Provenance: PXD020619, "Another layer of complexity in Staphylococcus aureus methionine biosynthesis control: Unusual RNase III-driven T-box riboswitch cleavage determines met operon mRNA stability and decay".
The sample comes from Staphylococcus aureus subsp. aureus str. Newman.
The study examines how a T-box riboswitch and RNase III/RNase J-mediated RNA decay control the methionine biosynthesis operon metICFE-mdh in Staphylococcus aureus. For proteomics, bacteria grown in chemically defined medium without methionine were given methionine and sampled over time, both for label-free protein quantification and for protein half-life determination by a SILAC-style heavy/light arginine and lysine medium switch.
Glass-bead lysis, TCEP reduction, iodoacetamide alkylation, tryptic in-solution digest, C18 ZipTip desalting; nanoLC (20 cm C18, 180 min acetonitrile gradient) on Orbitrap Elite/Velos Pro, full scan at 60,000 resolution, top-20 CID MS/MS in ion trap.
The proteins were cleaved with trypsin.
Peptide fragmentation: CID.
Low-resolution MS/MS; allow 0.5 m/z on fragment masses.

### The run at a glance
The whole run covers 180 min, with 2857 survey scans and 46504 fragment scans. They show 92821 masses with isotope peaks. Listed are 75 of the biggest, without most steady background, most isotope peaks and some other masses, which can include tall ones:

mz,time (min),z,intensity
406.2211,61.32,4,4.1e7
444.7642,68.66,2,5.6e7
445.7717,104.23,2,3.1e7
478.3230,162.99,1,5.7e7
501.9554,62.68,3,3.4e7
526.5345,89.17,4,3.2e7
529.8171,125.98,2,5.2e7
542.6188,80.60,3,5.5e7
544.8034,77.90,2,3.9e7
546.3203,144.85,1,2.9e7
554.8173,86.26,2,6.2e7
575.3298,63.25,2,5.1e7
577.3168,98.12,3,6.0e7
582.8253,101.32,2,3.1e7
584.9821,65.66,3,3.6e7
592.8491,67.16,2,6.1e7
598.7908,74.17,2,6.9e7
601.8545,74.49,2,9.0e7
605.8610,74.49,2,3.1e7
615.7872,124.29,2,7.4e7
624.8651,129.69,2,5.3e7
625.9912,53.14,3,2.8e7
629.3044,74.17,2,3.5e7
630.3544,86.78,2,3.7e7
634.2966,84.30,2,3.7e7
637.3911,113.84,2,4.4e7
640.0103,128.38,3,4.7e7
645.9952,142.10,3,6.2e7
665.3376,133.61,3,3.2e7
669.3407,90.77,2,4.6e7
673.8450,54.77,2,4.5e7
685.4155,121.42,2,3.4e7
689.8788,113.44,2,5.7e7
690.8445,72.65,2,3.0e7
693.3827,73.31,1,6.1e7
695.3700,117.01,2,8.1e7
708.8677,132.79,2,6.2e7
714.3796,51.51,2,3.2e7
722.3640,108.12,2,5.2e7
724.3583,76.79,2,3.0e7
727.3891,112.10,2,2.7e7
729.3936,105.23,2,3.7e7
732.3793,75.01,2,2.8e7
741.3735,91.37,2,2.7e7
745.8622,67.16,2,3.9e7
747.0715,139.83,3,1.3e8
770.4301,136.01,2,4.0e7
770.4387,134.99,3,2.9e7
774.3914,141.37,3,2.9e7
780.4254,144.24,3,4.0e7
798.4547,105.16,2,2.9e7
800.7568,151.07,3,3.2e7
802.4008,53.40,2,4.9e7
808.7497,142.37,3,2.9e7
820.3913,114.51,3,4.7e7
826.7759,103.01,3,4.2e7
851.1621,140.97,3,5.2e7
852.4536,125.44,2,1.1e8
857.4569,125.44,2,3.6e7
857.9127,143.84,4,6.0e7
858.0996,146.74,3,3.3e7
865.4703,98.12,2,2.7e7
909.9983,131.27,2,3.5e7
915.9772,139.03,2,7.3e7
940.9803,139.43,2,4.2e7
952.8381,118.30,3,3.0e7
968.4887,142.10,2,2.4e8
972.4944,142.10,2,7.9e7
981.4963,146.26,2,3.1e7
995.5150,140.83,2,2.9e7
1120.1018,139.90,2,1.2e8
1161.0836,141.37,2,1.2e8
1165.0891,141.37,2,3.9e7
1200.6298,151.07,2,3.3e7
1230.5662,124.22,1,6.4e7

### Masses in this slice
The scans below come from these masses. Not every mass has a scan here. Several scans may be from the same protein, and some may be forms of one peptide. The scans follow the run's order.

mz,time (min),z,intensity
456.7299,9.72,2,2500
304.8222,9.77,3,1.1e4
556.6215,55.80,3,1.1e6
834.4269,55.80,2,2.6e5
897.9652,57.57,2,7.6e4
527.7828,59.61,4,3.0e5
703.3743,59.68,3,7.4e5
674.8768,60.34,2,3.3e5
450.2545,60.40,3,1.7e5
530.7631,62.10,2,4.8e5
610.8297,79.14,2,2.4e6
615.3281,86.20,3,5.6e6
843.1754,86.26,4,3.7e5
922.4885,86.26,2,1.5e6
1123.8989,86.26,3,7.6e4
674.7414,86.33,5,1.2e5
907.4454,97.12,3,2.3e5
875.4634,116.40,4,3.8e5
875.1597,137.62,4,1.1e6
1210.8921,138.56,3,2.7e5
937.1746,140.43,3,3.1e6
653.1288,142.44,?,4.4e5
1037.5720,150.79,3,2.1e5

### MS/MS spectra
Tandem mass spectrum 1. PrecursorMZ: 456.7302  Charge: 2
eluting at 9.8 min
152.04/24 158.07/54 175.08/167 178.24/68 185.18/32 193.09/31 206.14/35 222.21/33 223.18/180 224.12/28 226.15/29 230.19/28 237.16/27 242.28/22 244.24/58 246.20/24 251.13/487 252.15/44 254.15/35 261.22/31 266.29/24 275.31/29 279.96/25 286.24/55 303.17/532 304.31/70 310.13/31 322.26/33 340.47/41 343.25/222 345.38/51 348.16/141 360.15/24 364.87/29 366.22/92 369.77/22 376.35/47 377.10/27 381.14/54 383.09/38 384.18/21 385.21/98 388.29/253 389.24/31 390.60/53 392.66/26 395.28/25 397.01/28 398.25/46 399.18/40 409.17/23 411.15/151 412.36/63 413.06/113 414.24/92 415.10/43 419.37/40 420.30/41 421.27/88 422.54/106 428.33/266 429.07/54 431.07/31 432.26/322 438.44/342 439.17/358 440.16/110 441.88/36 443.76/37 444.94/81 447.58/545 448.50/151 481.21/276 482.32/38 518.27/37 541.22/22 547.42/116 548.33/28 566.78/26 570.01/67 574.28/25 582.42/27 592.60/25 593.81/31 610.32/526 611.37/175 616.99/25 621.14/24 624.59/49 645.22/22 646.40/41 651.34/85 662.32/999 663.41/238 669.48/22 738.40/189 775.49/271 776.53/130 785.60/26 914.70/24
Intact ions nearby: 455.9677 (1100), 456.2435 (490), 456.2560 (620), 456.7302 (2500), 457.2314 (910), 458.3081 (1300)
Peak assignments: 158.07 (y1-NH3), 175.08 (y1), 223.18 (a2), 251.13 (b2), 286.24 (y2-NH3), 303.17 (y2), 348.16 (b3-H2O), 366.22 (b3), 388.29 (y6++), 432.26 (y3), 447.58 (prec-H2O++), 481.21 (b4), 482.32 (b4 iso1), 547.42 (y4), 548.33 (y4 iso1), 610.32 (b5), 611.37 (b5 iso1), 662.32 (y5), 663.41 (y5 iso1), 738.40 (b6), 775.49 (y6), 776.53 (y6 iso1)
Rank 1: HLDDEKR (prob. 99%)
Source protein: Oligopeptidase F (NWMN_0870, A0A0H3KBV6)

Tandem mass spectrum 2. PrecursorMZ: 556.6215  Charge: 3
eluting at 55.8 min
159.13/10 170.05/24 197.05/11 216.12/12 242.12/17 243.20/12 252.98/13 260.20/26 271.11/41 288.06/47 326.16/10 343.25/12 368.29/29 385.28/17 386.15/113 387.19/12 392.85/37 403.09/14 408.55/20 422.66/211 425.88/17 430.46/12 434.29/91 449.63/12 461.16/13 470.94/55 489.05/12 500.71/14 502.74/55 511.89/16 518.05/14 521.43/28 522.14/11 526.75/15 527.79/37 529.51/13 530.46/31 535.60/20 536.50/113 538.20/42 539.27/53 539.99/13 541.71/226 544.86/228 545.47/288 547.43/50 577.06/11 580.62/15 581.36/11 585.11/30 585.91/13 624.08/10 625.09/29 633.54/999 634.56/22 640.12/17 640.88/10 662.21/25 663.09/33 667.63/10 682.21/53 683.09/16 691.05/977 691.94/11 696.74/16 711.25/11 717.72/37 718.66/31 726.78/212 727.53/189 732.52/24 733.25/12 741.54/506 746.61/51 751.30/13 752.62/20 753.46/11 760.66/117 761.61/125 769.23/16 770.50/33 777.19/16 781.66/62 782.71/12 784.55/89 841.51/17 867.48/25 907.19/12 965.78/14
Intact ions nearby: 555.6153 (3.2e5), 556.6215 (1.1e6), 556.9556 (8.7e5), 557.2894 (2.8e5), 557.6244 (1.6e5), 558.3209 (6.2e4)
Peak assignments: 288.06 (b2), 386.15 (b3-NH3), 387.19 (b3-NH3 iso1), 392.85 (y7++), 422.66 (y11+++), 470.94 (y8++), 527.79 (y9++), 585.11 (y10++), 633.54 (y11++), 691.05 (y12++), 741.54 (y13++), 761.61 (b13++), 784.55 (y7)
Rank 1: WTDPNNRPEQGLLK (prob. 99%)
Source protein: 3-isopropylmalate dehydrogenase (leuB, P65100)

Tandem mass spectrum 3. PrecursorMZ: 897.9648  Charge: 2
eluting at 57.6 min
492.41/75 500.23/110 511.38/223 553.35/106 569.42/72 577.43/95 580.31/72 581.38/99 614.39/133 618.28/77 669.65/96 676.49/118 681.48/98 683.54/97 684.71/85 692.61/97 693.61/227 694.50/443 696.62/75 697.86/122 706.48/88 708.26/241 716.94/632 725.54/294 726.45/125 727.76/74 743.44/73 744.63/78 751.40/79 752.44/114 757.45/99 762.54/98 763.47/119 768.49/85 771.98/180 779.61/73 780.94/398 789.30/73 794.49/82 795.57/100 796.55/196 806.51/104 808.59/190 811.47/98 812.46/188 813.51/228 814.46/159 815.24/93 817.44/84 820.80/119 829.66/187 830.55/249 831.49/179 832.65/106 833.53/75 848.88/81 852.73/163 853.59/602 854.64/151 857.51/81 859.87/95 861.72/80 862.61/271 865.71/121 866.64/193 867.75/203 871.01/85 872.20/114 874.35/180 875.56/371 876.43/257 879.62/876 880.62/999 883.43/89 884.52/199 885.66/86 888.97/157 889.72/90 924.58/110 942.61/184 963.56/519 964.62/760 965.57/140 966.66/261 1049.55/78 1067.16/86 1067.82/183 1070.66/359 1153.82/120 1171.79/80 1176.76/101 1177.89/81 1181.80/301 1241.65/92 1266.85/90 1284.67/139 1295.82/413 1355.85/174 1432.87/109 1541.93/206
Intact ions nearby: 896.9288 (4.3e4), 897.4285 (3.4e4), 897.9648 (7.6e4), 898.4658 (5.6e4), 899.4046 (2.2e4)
Peak assignments: 500.23 (b5), 511.38 (y5), 614.39 (b6), 716.94 (y14++), 725.54 (y7), 726.45 (y7 iso1), 743.44 (y15-H2O++), 779.61 (y8-NH3), 780.94 (y16++), 796.55 (y8), 811.47 (b8-H2O), 812.46 (b8-NH3), 853.59 (y9), 854.64 (y9 iso1), 862.61 (y17++), 888.97 (prec-H2O++), 924.58 (b9-H2O), 942.61 (b9), 966.66 (y10), 1067.82 (y11), 1070.66 (b11), 1171.79 (b12), 1181.80 (y12), 1284.67 (b13), 1295.82 (y13), 1355.85 (b14), 1432.87 (y14), 1541.93 (b16)
Rank 1: AYGAHNNTLGATLAGEVK(+8) (prob. 99%)
Source protein: Oligopeptidase F (NWMN_0870, A0A0H3KBV6)

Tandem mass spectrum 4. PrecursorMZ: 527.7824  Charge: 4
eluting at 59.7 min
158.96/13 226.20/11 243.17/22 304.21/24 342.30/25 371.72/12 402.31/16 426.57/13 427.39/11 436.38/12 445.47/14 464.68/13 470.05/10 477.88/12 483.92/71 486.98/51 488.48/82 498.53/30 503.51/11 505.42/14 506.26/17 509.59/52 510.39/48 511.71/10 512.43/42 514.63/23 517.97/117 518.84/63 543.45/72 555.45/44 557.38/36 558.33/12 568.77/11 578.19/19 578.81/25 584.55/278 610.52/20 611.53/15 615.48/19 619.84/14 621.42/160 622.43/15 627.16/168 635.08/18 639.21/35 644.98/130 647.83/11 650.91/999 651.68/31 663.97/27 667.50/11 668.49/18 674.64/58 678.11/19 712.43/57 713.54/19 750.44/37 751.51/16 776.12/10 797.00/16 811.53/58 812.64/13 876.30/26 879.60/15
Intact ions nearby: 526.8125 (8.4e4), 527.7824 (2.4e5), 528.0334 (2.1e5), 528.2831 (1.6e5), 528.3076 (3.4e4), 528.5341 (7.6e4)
Peak assignments: 486.98 (y9++), 517.97 (y14+++ or b15+++), 543.45 (y10++), 557.38 (y5), 584.55 (y16+++), 621.42 (y17-H2O+++ or y17-NH3+++), 627.16 (y17+++ or b7-H2O), 650.91 (y18+++), 663.97 (y12++), 712.43 (b14++), 876.30 (y16++)
Rank 1: SAAQSLSHQILTEGKPAVDR (prob. 99%)
Source protein: Oligopeptidase F (NWMN_0870, A0A0H3KBV6)

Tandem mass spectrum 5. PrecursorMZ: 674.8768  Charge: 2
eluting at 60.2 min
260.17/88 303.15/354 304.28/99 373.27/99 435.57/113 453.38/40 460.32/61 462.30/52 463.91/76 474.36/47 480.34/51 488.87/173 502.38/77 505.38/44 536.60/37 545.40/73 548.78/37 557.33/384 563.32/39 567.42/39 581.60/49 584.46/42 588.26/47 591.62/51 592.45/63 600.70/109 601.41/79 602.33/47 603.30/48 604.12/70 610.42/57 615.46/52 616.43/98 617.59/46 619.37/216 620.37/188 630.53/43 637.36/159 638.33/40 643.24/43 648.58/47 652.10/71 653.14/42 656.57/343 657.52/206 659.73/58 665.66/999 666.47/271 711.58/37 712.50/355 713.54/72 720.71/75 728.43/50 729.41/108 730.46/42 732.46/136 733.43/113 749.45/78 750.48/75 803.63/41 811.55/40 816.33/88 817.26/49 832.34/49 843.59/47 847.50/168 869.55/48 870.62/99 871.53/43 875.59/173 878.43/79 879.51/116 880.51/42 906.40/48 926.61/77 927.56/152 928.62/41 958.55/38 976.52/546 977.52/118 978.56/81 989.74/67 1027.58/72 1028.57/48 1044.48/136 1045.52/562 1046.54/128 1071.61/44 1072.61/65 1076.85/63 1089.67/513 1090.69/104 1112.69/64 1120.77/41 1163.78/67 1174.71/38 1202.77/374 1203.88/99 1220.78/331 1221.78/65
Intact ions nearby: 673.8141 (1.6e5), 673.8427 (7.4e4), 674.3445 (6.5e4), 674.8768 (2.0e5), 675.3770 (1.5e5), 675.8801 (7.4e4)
Peak assignments: 260.17 (y2), 373.27 (y3), 474.36 (b5), 488.87 (b9++), 502.38 (y4), 615.46 (y5), 619.37 (b6-H2O), 637.36 (b6), 638.33 (b6 iso1), 665.66 (prec-H2O++), 712.50 (y6), 713.54 (y6 iso1), 847.50 (b8), 875.59 (y7), 958.55 (b9-H2O), 976.52 (b9), 977.52 (b9 iso1), 1071.61 (b10-H2O), 1072.61 (b10-NH3), 1089.67 (b10), 1090.69 (b10 iso1), 1163.78 (y10), 1174.71 (a11), 1202.77 (b11), 1203.88 (b11 iso1), 1220.78 (y11), 1221.78 (y11 iso1)
Rank 1: KGSSNYPIEILK (prob. 99%)
Source protein: Oligopeptidase F (NWMN_0870, A0A0H3KBV6)

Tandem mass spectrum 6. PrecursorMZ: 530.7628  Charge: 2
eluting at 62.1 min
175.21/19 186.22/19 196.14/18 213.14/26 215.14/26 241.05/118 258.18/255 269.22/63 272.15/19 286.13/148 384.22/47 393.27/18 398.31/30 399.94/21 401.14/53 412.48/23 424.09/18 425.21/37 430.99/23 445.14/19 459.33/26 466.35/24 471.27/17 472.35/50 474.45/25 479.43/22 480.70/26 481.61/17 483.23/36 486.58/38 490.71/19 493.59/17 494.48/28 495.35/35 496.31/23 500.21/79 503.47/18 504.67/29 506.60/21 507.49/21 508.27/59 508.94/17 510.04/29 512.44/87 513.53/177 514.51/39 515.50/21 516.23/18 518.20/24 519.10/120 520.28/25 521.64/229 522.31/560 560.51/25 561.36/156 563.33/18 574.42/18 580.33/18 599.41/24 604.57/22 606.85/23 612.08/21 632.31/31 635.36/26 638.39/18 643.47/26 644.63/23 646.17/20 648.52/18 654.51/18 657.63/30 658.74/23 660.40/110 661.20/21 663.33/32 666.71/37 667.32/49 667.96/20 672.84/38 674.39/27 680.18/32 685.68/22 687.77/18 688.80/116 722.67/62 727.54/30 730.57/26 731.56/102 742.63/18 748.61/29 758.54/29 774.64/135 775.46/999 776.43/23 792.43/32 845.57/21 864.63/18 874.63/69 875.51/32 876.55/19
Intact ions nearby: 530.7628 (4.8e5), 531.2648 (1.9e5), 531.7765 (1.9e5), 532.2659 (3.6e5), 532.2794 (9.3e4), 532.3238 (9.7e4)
Peak assignments: 258.18 (a2), 269.22 (y2), 286.13 (b2), 398.31 (y3), 401.14 (b3), 500.21 (b4), 521.64 (prec-H2O++), 561.36 (y4), 660.40 (y5), 663.33 (b5), 775.46 (y6), 776.43 (y6 iso1), 792.43 (b6)
Rank 1: WVDVYENK(+8) (prob. 99%)
Source protein: Oligopeptidase F (NWMN_0870, A0A0H3KBV6)

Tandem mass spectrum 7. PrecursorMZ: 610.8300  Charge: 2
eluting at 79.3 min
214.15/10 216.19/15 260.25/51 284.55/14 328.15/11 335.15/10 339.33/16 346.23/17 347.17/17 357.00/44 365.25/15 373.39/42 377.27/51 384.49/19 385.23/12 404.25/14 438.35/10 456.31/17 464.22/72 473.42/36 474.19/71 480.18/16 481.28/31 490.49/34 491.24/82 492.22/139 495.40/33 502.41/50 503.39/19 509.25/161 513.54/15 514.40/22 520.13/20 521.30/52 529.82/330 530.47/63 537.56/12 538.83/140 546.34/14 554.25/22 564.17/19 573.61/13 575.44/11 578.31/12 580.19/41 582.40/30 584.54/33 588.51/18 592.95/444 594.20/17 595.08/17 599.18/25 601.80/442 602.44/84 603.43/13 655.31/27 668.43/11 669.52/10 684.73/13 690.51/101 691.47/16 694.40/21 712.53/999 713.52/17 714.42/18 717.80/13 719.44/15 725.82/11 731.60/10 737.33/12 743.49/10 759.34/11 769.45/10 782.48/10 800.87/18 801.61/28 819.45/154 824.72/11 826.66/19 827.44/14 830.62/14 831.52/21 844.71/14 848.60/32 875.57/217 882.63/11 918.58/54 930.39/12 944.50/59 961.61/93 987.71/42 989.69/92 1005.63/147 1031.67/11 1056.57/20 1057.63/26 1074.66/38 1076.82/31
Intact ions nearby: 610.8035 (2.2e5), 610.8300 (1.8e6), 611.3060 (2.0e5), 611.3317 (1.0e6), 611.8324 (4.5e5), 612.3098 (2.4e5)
Against scan 5, this peptide measures about 128.09 Da lighter. Shared peaks include that scan's y2, y3, y4, y6 and y7. Moved by the same mass: that scan's b6 to 509.25 (b5 here), b10 to 961.61 (b9 here), b11 to 1074.66 (b10 here).
Peak assignments: 260.25 (y2), 373.39 (y3), 481.28 (a5), 491.24 (b5-H2O), 492.22 (b5-NH3), 495.40 (y8++), 502.41 (y4), 503.39 (y4 iso1), 509.25 (b5), 529.82 (y9-H2O++), 538.83 (y9++), 582.40 (y10++), 601.80 (prec-H2O++), 712.53 (y6), 713.52 (y6 iso1), 831.52 (b8-NH3), 875.57 (y7), 944.50 (b9-NH3), 961.61 (b9), 989.69 (y8), 1057.63 (b10-NH3), 1074.66 (b10)
Rank 1: GSSNYPIEILK (prob. 99%)
Source protein: Oligopeptidase F (NWMN_0870, A0A0H3KBV6)

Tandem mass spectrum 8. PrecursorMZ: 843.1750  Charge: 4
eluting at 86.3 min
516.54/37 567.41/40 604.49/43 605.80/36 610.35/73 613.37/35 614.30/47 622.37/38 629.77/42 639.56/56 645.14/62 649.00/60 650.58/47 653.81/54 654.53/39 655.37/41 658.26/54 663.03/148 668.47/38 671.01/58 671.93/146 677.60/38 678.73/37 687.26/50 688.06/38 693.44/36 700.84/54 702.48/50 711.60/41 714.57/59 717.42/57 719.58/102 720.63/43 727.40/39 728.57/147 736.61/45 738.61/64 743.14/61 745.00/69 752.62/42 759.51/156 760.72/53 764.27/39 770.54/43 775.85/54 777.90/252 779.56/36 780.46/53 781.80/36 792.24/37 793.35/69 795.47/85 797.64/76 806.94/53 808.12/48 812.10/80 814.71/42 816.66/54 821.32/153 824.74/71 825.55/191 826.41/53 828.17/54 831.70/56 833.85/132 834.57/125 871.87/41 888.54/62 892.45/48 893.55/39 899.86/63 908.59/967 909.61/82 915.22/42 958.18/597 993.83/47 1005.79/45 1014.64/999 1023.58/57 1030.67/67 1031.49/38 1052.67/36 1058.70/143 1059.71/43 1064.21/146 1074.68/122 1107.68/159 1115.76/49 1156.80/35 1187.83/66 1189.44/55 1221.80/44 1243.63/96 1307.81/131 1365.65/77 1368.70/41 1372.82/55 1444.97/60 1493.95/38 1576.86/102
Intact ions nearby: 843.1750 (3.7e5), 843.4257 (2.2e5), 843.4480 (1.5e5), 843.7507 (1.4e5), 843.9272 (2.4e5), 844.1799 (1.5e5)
Peak assignments: 663.03 (b12-H2O++ or b18-H2O+++), 671.93 (b12++), 719.58 (b13-H2O++), 728.57 (b13++), 777.90 (b14++), 795.47 (y14++), 892.45 (b8), 908.59 (y16++), 958.18 (y17++), 1014.64 (y18++), 1023.58 (y9), 1064.21 (y19++), 1107.68 (y20++), 1243.63 (b11), 1307.81 (b24-H2O++), 1365.65 (y12)
Rank 1: GVLHDKELTYSVIVPESHPNMPSTVTEAYR (prob. 99%)
Source protein: Octanoyltransferase LipM (lipM, A0A0H3K8B7)

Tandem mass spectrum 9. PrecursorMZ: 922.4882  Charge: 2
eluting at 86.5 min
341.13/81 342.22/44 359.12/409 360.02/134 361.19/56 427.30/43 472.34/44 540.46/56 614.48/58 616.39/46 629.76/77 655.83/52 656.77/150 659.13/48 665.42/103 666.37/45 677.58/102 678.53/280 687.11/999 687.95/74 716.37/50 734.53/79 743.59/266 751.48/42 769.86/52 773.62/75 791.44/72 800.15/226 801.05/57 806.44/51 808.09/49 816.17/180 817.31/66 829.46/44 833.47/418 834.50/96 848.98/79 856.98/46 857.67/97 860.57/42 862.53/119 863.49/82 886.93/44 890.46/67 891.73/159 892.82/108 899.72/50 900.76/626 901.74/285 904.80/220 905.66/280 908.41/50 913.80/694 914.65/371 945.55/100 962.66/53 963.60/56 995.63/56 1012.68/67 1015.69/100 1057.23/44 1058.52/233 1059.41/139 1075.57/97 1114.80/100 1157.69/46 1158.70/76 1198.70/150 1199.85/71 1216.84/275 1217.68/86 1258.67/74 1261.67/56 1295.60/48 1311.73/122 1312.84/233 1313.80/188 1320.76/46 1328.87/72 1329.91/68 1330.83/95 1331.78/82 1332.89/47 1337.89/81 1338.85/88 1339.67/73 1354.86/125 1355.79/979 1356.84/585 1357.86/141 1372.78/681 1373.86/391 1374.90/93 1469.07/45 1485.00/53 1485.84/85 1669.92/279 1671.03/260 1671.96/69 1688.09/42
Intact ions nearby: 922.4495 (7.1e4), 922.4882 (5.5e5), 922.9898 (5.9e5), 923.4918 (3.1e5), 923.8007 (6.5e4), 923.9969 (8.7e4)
Peak assignments: 341.13 (b3-H2O), 359.12 (b3), 360.02 (b3 iso1), 472.34 (b4), 614.48 (y5-NH3), 687.11 (y12++), 743.59 (y13++), 751.48 (b7-H2O), 800.15 (y14++), 833.47 (y7), 834.50 (y7 iso1), 856.98 (y15++), 913.80 (prec-H2O++), 945.55 (y8-NH3), 962.66 (y8), 1058.52 (y9-NH3), 1059.41 (y9-NH3 iso1), 1075.57 (y9), 1157.69 (y10-NH3), 1258.67 (y11-NH3), 1355.79 (y12-NH3), 1356.84 (y12-NH3 iso1), 1372.78 (y12), 1373.86 (y12 iso1), 1485.84 (y13), 1669.92 (b15), 1671.03 (b15 iso1)
Rank 1: MNLIPTVIETTNRGER (prob. 99%)
Source protein: ATP-dependent Clp protease proteolytic subunit (clpP, A6QF76)

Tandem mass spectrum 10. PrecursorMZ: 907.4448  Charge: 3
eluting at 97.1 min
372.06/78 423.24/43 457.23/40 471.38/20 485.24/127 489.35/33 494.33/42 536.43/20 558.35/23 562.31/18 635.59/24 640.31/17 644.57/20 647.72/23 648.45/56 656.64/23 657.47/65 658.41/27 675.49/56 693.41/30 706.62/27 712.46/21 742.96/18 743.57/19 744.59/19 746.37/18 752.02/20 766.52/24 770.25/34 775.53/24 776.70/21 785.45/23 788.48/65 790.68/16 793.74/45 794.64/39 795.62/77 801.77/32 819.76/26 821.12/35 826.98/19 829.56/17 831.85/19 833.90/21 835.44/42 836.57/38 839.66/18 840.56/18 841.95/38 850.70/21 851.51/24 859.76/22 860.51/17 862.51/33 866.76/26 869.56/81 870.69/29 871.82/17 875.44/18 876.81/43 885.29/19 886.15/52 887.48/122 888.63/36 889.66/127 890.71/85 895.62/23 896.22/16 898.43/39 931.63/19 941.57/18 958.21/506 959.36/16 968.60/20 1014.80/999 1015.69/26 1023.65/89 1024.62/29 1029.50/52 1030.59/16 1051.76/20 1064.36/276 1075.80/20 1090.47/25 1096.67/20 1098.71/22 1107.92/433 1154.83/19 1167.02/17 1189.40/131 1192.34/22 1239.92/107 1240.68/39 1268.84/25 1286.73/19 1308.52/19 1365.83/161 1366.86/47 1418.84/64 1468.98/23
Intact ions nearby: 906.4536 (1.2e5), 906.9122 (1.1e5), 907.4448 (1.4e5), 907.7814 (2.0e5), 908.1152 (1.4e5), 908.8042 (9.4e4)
Against scan 8, this peptide measures about 649.36 Da lighter. The peaks in common include scan 8's y9, y12, y17++, y18++, y19++ and y20++.
Peak assignments: 693.41 (b6), 752.02 (y13++), 788.48 (b7-H2O), 887.48 (b8-H2O), 888.63 (b8-H2O iso1), 958.21 (y17++), 1014.80 (y18++), 1023.65 (y9), 1024.62 (y9 iso1), 1064.36 (y19++), 1107.92 (y20++), 1189.40 (y21++), 1239.92 (y22++), 1365.83 (y12), 1366.86 (y12 iso1)
Rank 1: ELTYSVIVPESHPNMPSTVTEAYR (prob. 99%)
Source protein: Octanoyltransferase LipM (lipM, A0A0H3K8B7)

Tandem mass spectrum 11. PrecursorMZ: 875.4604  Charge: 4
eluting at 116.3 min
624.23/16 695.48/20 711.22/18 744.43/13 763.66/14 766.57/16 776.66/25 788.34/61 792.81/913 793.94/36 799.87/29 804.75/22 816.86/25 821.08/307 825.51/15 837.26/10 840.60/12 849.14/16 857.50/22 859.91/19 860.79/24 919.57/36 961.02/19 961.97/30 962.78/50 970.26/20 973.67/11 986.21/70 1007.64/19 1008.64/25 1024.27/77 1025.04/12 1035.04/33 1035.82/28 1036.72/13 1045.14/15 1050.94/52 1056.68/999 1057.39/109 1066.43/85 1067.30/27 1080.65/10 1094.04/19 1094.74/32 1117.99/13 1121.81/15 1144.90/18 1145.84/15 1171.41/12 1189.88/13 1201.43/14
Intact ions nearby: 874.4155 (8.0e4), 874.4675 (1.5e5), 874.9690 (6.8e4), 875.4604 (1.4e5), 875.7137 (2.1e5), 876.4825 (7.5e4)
Peak assignments: 695.48 (y6), 1056.68 (y30+++), 1057.39 (y21-H2O++), 1066.43 (y21++)
Rank 1: FALPNAEVM(ox)IHQPLGGAQGQATEIEIAANHILK selected as M+1 (prob. 75%); else FALPN(deam)AEVM(ox)IHQPLGGAQGQATEIEIAANHILK (prob. 10%)
Source protein: ATP-dependent Clp protease proteolytic subunit (clpP, A6QF76)

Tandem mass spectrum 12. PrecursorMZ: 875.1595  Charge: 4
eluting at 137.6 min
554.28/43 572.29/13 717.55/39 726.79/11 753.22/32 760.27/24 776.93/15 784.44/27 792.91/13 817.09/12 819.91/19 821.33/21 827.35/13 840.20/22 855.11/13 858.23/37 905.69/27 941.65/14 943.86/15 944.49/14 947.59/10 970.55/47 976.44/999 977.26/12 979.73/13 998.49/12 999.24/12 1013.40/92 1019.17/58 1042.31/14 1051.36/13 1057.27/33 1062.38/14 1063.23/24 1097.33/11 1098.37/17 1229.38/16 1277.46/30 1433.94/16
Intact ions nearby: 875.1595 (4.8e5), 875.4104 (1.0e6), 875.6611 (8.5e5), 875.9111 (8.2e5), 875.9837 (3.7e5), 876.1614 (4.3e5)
Peak assignments: 554.28 (b5-H2O), 784.44 (b7), 858.23 (y23+++), 905.69 (y25+++), 976.44 (y27+++), 1013.40 (a10 or y28-NH3+++), 1019.17 (y28+++)
Rank 1: ESLNQPDAADELEQHIYSMIEHGQTTADLGGK (prob. 90%)
Source protein: a variant or close relative of 3-isopropylmalate dehydrogenase (leuB, P65100)

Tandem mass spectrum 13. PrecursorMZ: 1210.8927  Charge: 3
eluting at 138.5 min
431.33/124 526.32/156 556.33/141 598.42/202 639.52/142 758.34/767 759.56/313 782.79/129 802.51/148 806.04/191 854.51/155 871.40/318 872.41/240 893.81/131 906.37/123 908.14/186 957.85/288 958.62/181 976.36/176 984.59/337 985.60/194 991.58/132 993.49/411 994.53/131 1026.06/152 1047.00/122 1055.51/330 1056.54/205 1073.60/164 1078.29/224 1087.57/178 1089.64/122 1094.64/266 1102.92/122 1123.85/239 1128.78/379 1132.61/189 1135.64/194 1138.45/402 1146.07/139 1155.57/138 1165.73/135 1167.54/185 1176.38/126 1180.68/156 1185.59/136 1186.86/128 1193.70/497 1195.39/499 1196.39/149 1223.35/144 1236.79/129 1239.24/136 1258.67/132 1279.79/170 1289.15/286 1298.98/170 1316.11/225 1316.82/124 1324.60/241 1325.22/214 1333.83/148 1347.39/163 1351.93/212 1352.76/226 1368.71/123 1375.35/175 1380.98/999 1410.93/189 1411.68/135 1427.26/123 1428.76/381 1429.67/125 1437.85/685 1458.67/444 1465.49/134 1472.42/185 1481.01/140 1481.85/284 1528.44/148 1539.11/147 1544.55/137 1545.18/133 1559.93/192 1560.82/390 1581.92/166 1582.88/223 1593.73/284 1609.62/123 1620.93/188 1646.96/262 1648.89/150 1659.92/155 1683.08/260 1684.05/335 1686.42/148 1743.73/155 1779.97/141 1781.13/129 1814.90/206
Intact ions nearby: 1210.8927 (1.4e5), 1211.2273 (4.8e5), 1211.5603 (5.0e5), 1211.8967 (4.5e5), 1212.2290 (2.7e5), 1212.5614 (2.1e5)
Peak assignments: 556.33 (y4), 758.34 (y6), 871.40 (y7), 908.14 (b16++), 957.85 (b17++), 984.59 (y8), 985.60 (y8 iso1), 991.58 (b9), 1055.51 (y9), 1056.54 (y9 iso1), 1167.54 (y10-NH3 or b21++), 1239.24 (y22++), 1279.79 (b23-H2O++), 1324.60 (b24++), 1368.71 (b12), 1380.98 (b25++), 1458.67 (y12), 1465.49 (y26++), 1481.01 (b27++), 1814.90 (b16)
Rank 1: KFQPSNSSDYTIFVAEVASTC(cam)NEALLSDYMDK (prob. 99%)
Source protein: Oligopeptidase F (NWMN_0870, A0A0H3KBV6)

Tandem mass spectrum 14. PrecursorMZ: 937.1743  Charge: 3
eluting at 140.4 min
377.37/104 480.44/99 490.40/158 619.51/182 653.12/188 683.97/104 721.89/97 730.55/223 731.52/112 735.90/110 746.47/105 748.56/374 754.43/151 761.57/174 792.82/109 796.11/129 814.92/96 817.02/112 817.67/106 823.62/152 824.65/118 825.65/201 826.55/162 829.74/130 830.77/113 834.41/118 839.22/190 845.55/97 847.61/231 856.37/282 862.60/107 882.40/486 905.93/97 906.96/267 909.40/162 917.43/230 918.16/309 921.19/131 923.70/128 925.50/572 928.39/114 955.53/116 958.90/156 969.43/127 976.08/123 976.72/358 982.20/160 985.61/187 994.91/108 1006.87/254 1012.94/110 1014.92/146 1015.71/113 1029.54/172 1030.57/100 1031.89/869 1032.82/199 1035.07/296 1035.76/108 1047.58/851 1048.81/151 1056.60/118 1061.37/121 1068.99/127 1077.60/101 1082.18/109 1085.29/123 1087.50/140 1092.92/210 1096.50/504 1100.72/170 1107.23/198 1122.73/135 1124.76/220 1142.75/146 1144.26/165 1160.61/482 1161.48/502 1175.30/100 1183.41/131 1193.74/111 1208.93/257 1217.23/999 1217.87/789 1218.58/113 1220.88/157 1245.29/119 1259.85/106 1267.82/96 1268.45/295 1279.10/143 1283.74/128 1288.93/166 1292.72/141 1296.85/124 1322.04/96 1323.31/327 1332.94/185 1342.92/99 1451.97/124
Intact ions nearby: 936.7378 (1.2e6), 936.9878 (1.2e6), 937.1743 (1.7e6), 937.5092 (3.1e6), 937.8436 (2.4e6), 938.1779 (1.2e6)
Peak assignments: 377.37 (y3), 490.40 (y4), 619.51 (y5), 730.55 (y6-H2O), 731.52 (y6-H2O iso1), 748.56 (y6), 761.57 (b14++), 825.65 (b15++), 847.61 (y7), 882.40 (b16++), 976.72 (y8), 982.20 (b18++), 1031.89 (b19++), 1047.58 (y9), 1096.50 (b20++), 1160.61 (y10), 1217.23 (b22++), 1220.88 (b11), 1267.82 (b23++), 1288.93 (y11), 1322.04 (b12), 1323.31 (b24-H2O++)
Rank 1: GLNIELKPLELTEAQLAEVEELTEK (prob. 99%)
Source protein: Octanoyltransferase LipM (lipM, A0A0H3K8B7)

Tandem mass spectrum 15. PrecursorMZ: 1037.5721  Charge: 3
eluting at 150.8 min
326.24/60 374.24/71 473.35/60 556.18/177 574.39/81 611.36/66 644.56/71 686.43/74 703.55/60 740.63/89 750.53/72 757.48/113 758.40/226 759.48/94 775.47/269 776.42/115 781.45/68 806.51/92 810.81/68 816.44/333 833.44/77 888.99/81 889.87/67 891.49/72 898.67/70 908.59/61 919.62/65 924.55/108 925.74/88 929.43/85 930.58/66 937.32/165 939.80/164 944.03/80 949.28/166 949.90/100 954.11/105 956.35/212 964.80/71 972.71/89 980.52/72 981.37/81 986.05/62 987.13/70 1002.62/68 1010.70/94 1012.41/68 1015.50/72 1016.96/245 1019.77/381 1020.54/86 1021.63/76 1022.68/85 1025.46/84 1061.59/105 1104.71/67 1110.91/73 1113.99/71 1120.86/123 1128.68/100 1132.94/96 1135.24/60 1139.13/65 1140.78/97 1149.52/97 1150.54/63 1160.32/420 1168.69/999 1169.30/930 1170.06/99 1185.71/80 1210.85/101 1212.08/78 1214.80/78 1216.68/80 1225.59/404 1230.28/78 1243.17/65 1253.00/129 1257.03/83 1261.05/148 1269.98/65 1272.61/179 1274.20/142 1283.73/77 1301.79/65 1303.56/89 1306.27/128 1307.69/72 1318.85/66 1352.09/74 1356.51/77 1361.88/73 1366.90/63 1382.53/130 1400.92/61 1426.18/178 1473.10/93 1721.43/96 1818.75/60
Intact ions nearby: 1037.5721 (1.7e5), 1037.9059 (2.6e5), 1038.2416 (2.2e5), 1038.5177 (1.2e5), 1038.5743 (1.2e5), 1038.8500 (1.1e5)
Peak assignments: 574.39 (y5 or b5-NH3), 644.56 (b6-H2O), 703.55 (y6), 740.63 (b15-H2O++), 757.48 (b7-H2O), 775.47 (b7), 776.42 (b7 iso1), 816.44 (y7), 919.62 (b18++), 929.43 (b9 or y8), 949.28 (y18++), 1016.96 (y9), 1025.46 (y20-H2O++), 1168.69 (y23++), 1214.80 (b12), 1225.59 (y24++), 1261.05 (y25++), 1366.90 (y27++), 1382.53 (b27++), 1426.18 (b28++)
Rank 1: TYNIVALPGDGIGPEILNGSLSLLEIISNK (prob. 90%)
Source protein: 3-isopropylmalate dehydrogenase (leuB, P65100)

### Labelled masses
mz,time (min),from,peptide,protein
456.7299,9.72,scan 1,HLDDEKR,Oligopeptidase F (A0A0H3KBV6)
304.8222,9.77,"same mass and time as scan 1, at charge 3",HLDDEKR,Oligopeptidase F (A0A0H3KBV6)
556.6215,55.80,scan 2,WTDPNNRPEQGLLK,leuB
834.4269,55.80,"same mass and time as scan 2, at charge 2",WTDPNNRPEQGLLK,leuB
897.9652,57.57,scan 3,AYGAHNNTLGATLAGEVK(+8),Oligopeptidase F (A0A0H3KBV6)
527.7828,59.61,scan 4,SAAQSLSHQILTEGKPAVDR,Oligopeptidase F (A0A0H3KBV6)
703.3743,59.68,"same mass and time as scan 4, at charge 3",SAAQSLSHQILTEGKPAVDR,Oligopeptidase F (A0A0H3KBV6)
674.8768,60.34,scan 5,KGSSNYPIEILK,Oligopeptidase F (A0A0H3KBV6)
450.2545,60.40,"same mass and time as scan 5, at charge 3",KGSSNYPIEILK,Oligopeptidase F (A0A0H3KBV6)
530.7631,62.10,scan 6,WVDVYENK(+8),Oligopeptidase F (A0A0H3KBV6)
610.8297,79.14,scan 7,GSSNYPIEILK,Oligopeptidase F (A0A0H3KBV6)
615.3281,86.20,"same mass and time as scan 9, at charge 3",MNLIPTVIETTNRGER,clpP
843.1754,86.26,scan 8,GVLHDKELTYSVIVPESHPNMPSTVTEAYR,lipM
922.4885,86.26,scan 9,MNLIPTVIETTNRGER,clpP
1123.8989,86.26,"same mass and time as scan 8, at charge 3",GVLHDKELTYSVIVPESHPNMPSTVTEAYR,lipM
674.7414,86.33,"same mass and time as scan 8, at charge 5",GVLHDKELTYSVIVPESHPNMPSTVTEAYR,lipM
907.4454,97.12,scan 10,ELTYSVIVPESHPNMPSTVTEAYR,lipM
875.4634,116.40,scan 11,FALPNAEVM(ox)IHQPLGGAQGQATEIEIAANHILK selected as M+1 (modification uncertain),clpP
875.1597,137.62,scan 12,ESLNQPDAADELEQHIYSMIEHGQTTADLGGK,a variant or close relative of leuB
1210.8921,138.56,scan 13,KFQPSNSSDYTIFVAEVASTC(cam)NEALLSDYMDK,Oligopeptidase F (A0A0H3KBV6)
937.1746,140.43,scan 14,GLNIELKPLELTEAQLAEVEELTEK,lipM
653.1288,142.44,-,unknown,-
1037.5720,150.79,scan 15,TYNIVALPGDGIGPEILNGSLSLLEIISNK,leuB

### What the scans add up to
- Scans 1, 3, 4, 5, 6, 7 and 13: 7 peptides of Oligopeptidase F (NWMN_0870, A0A0H3KBV6). These scans cover residues 226-243, 351-358, 405-443, 532-551 and 559-570 of its 602 residues.
- Scans 2, 12 and 15: 3 peptides of 3-isopropylmalate dehydrogenase (leuB, P65100) or of its close relatives.
- Scans 8, 10 and 14: 3 peptides of Octanoyltransferase LipM (lipM, A0A0H3K8B7). These scans cover residues 81-110 and 242-266 of its 276 residues.
- Scans 9 and 11: 2 peptides of ATP-dependent Clp protease proteolytic subunit (clpP, A6QF76). These scans cover residues 1-16 and 113-145 of its 195 residues.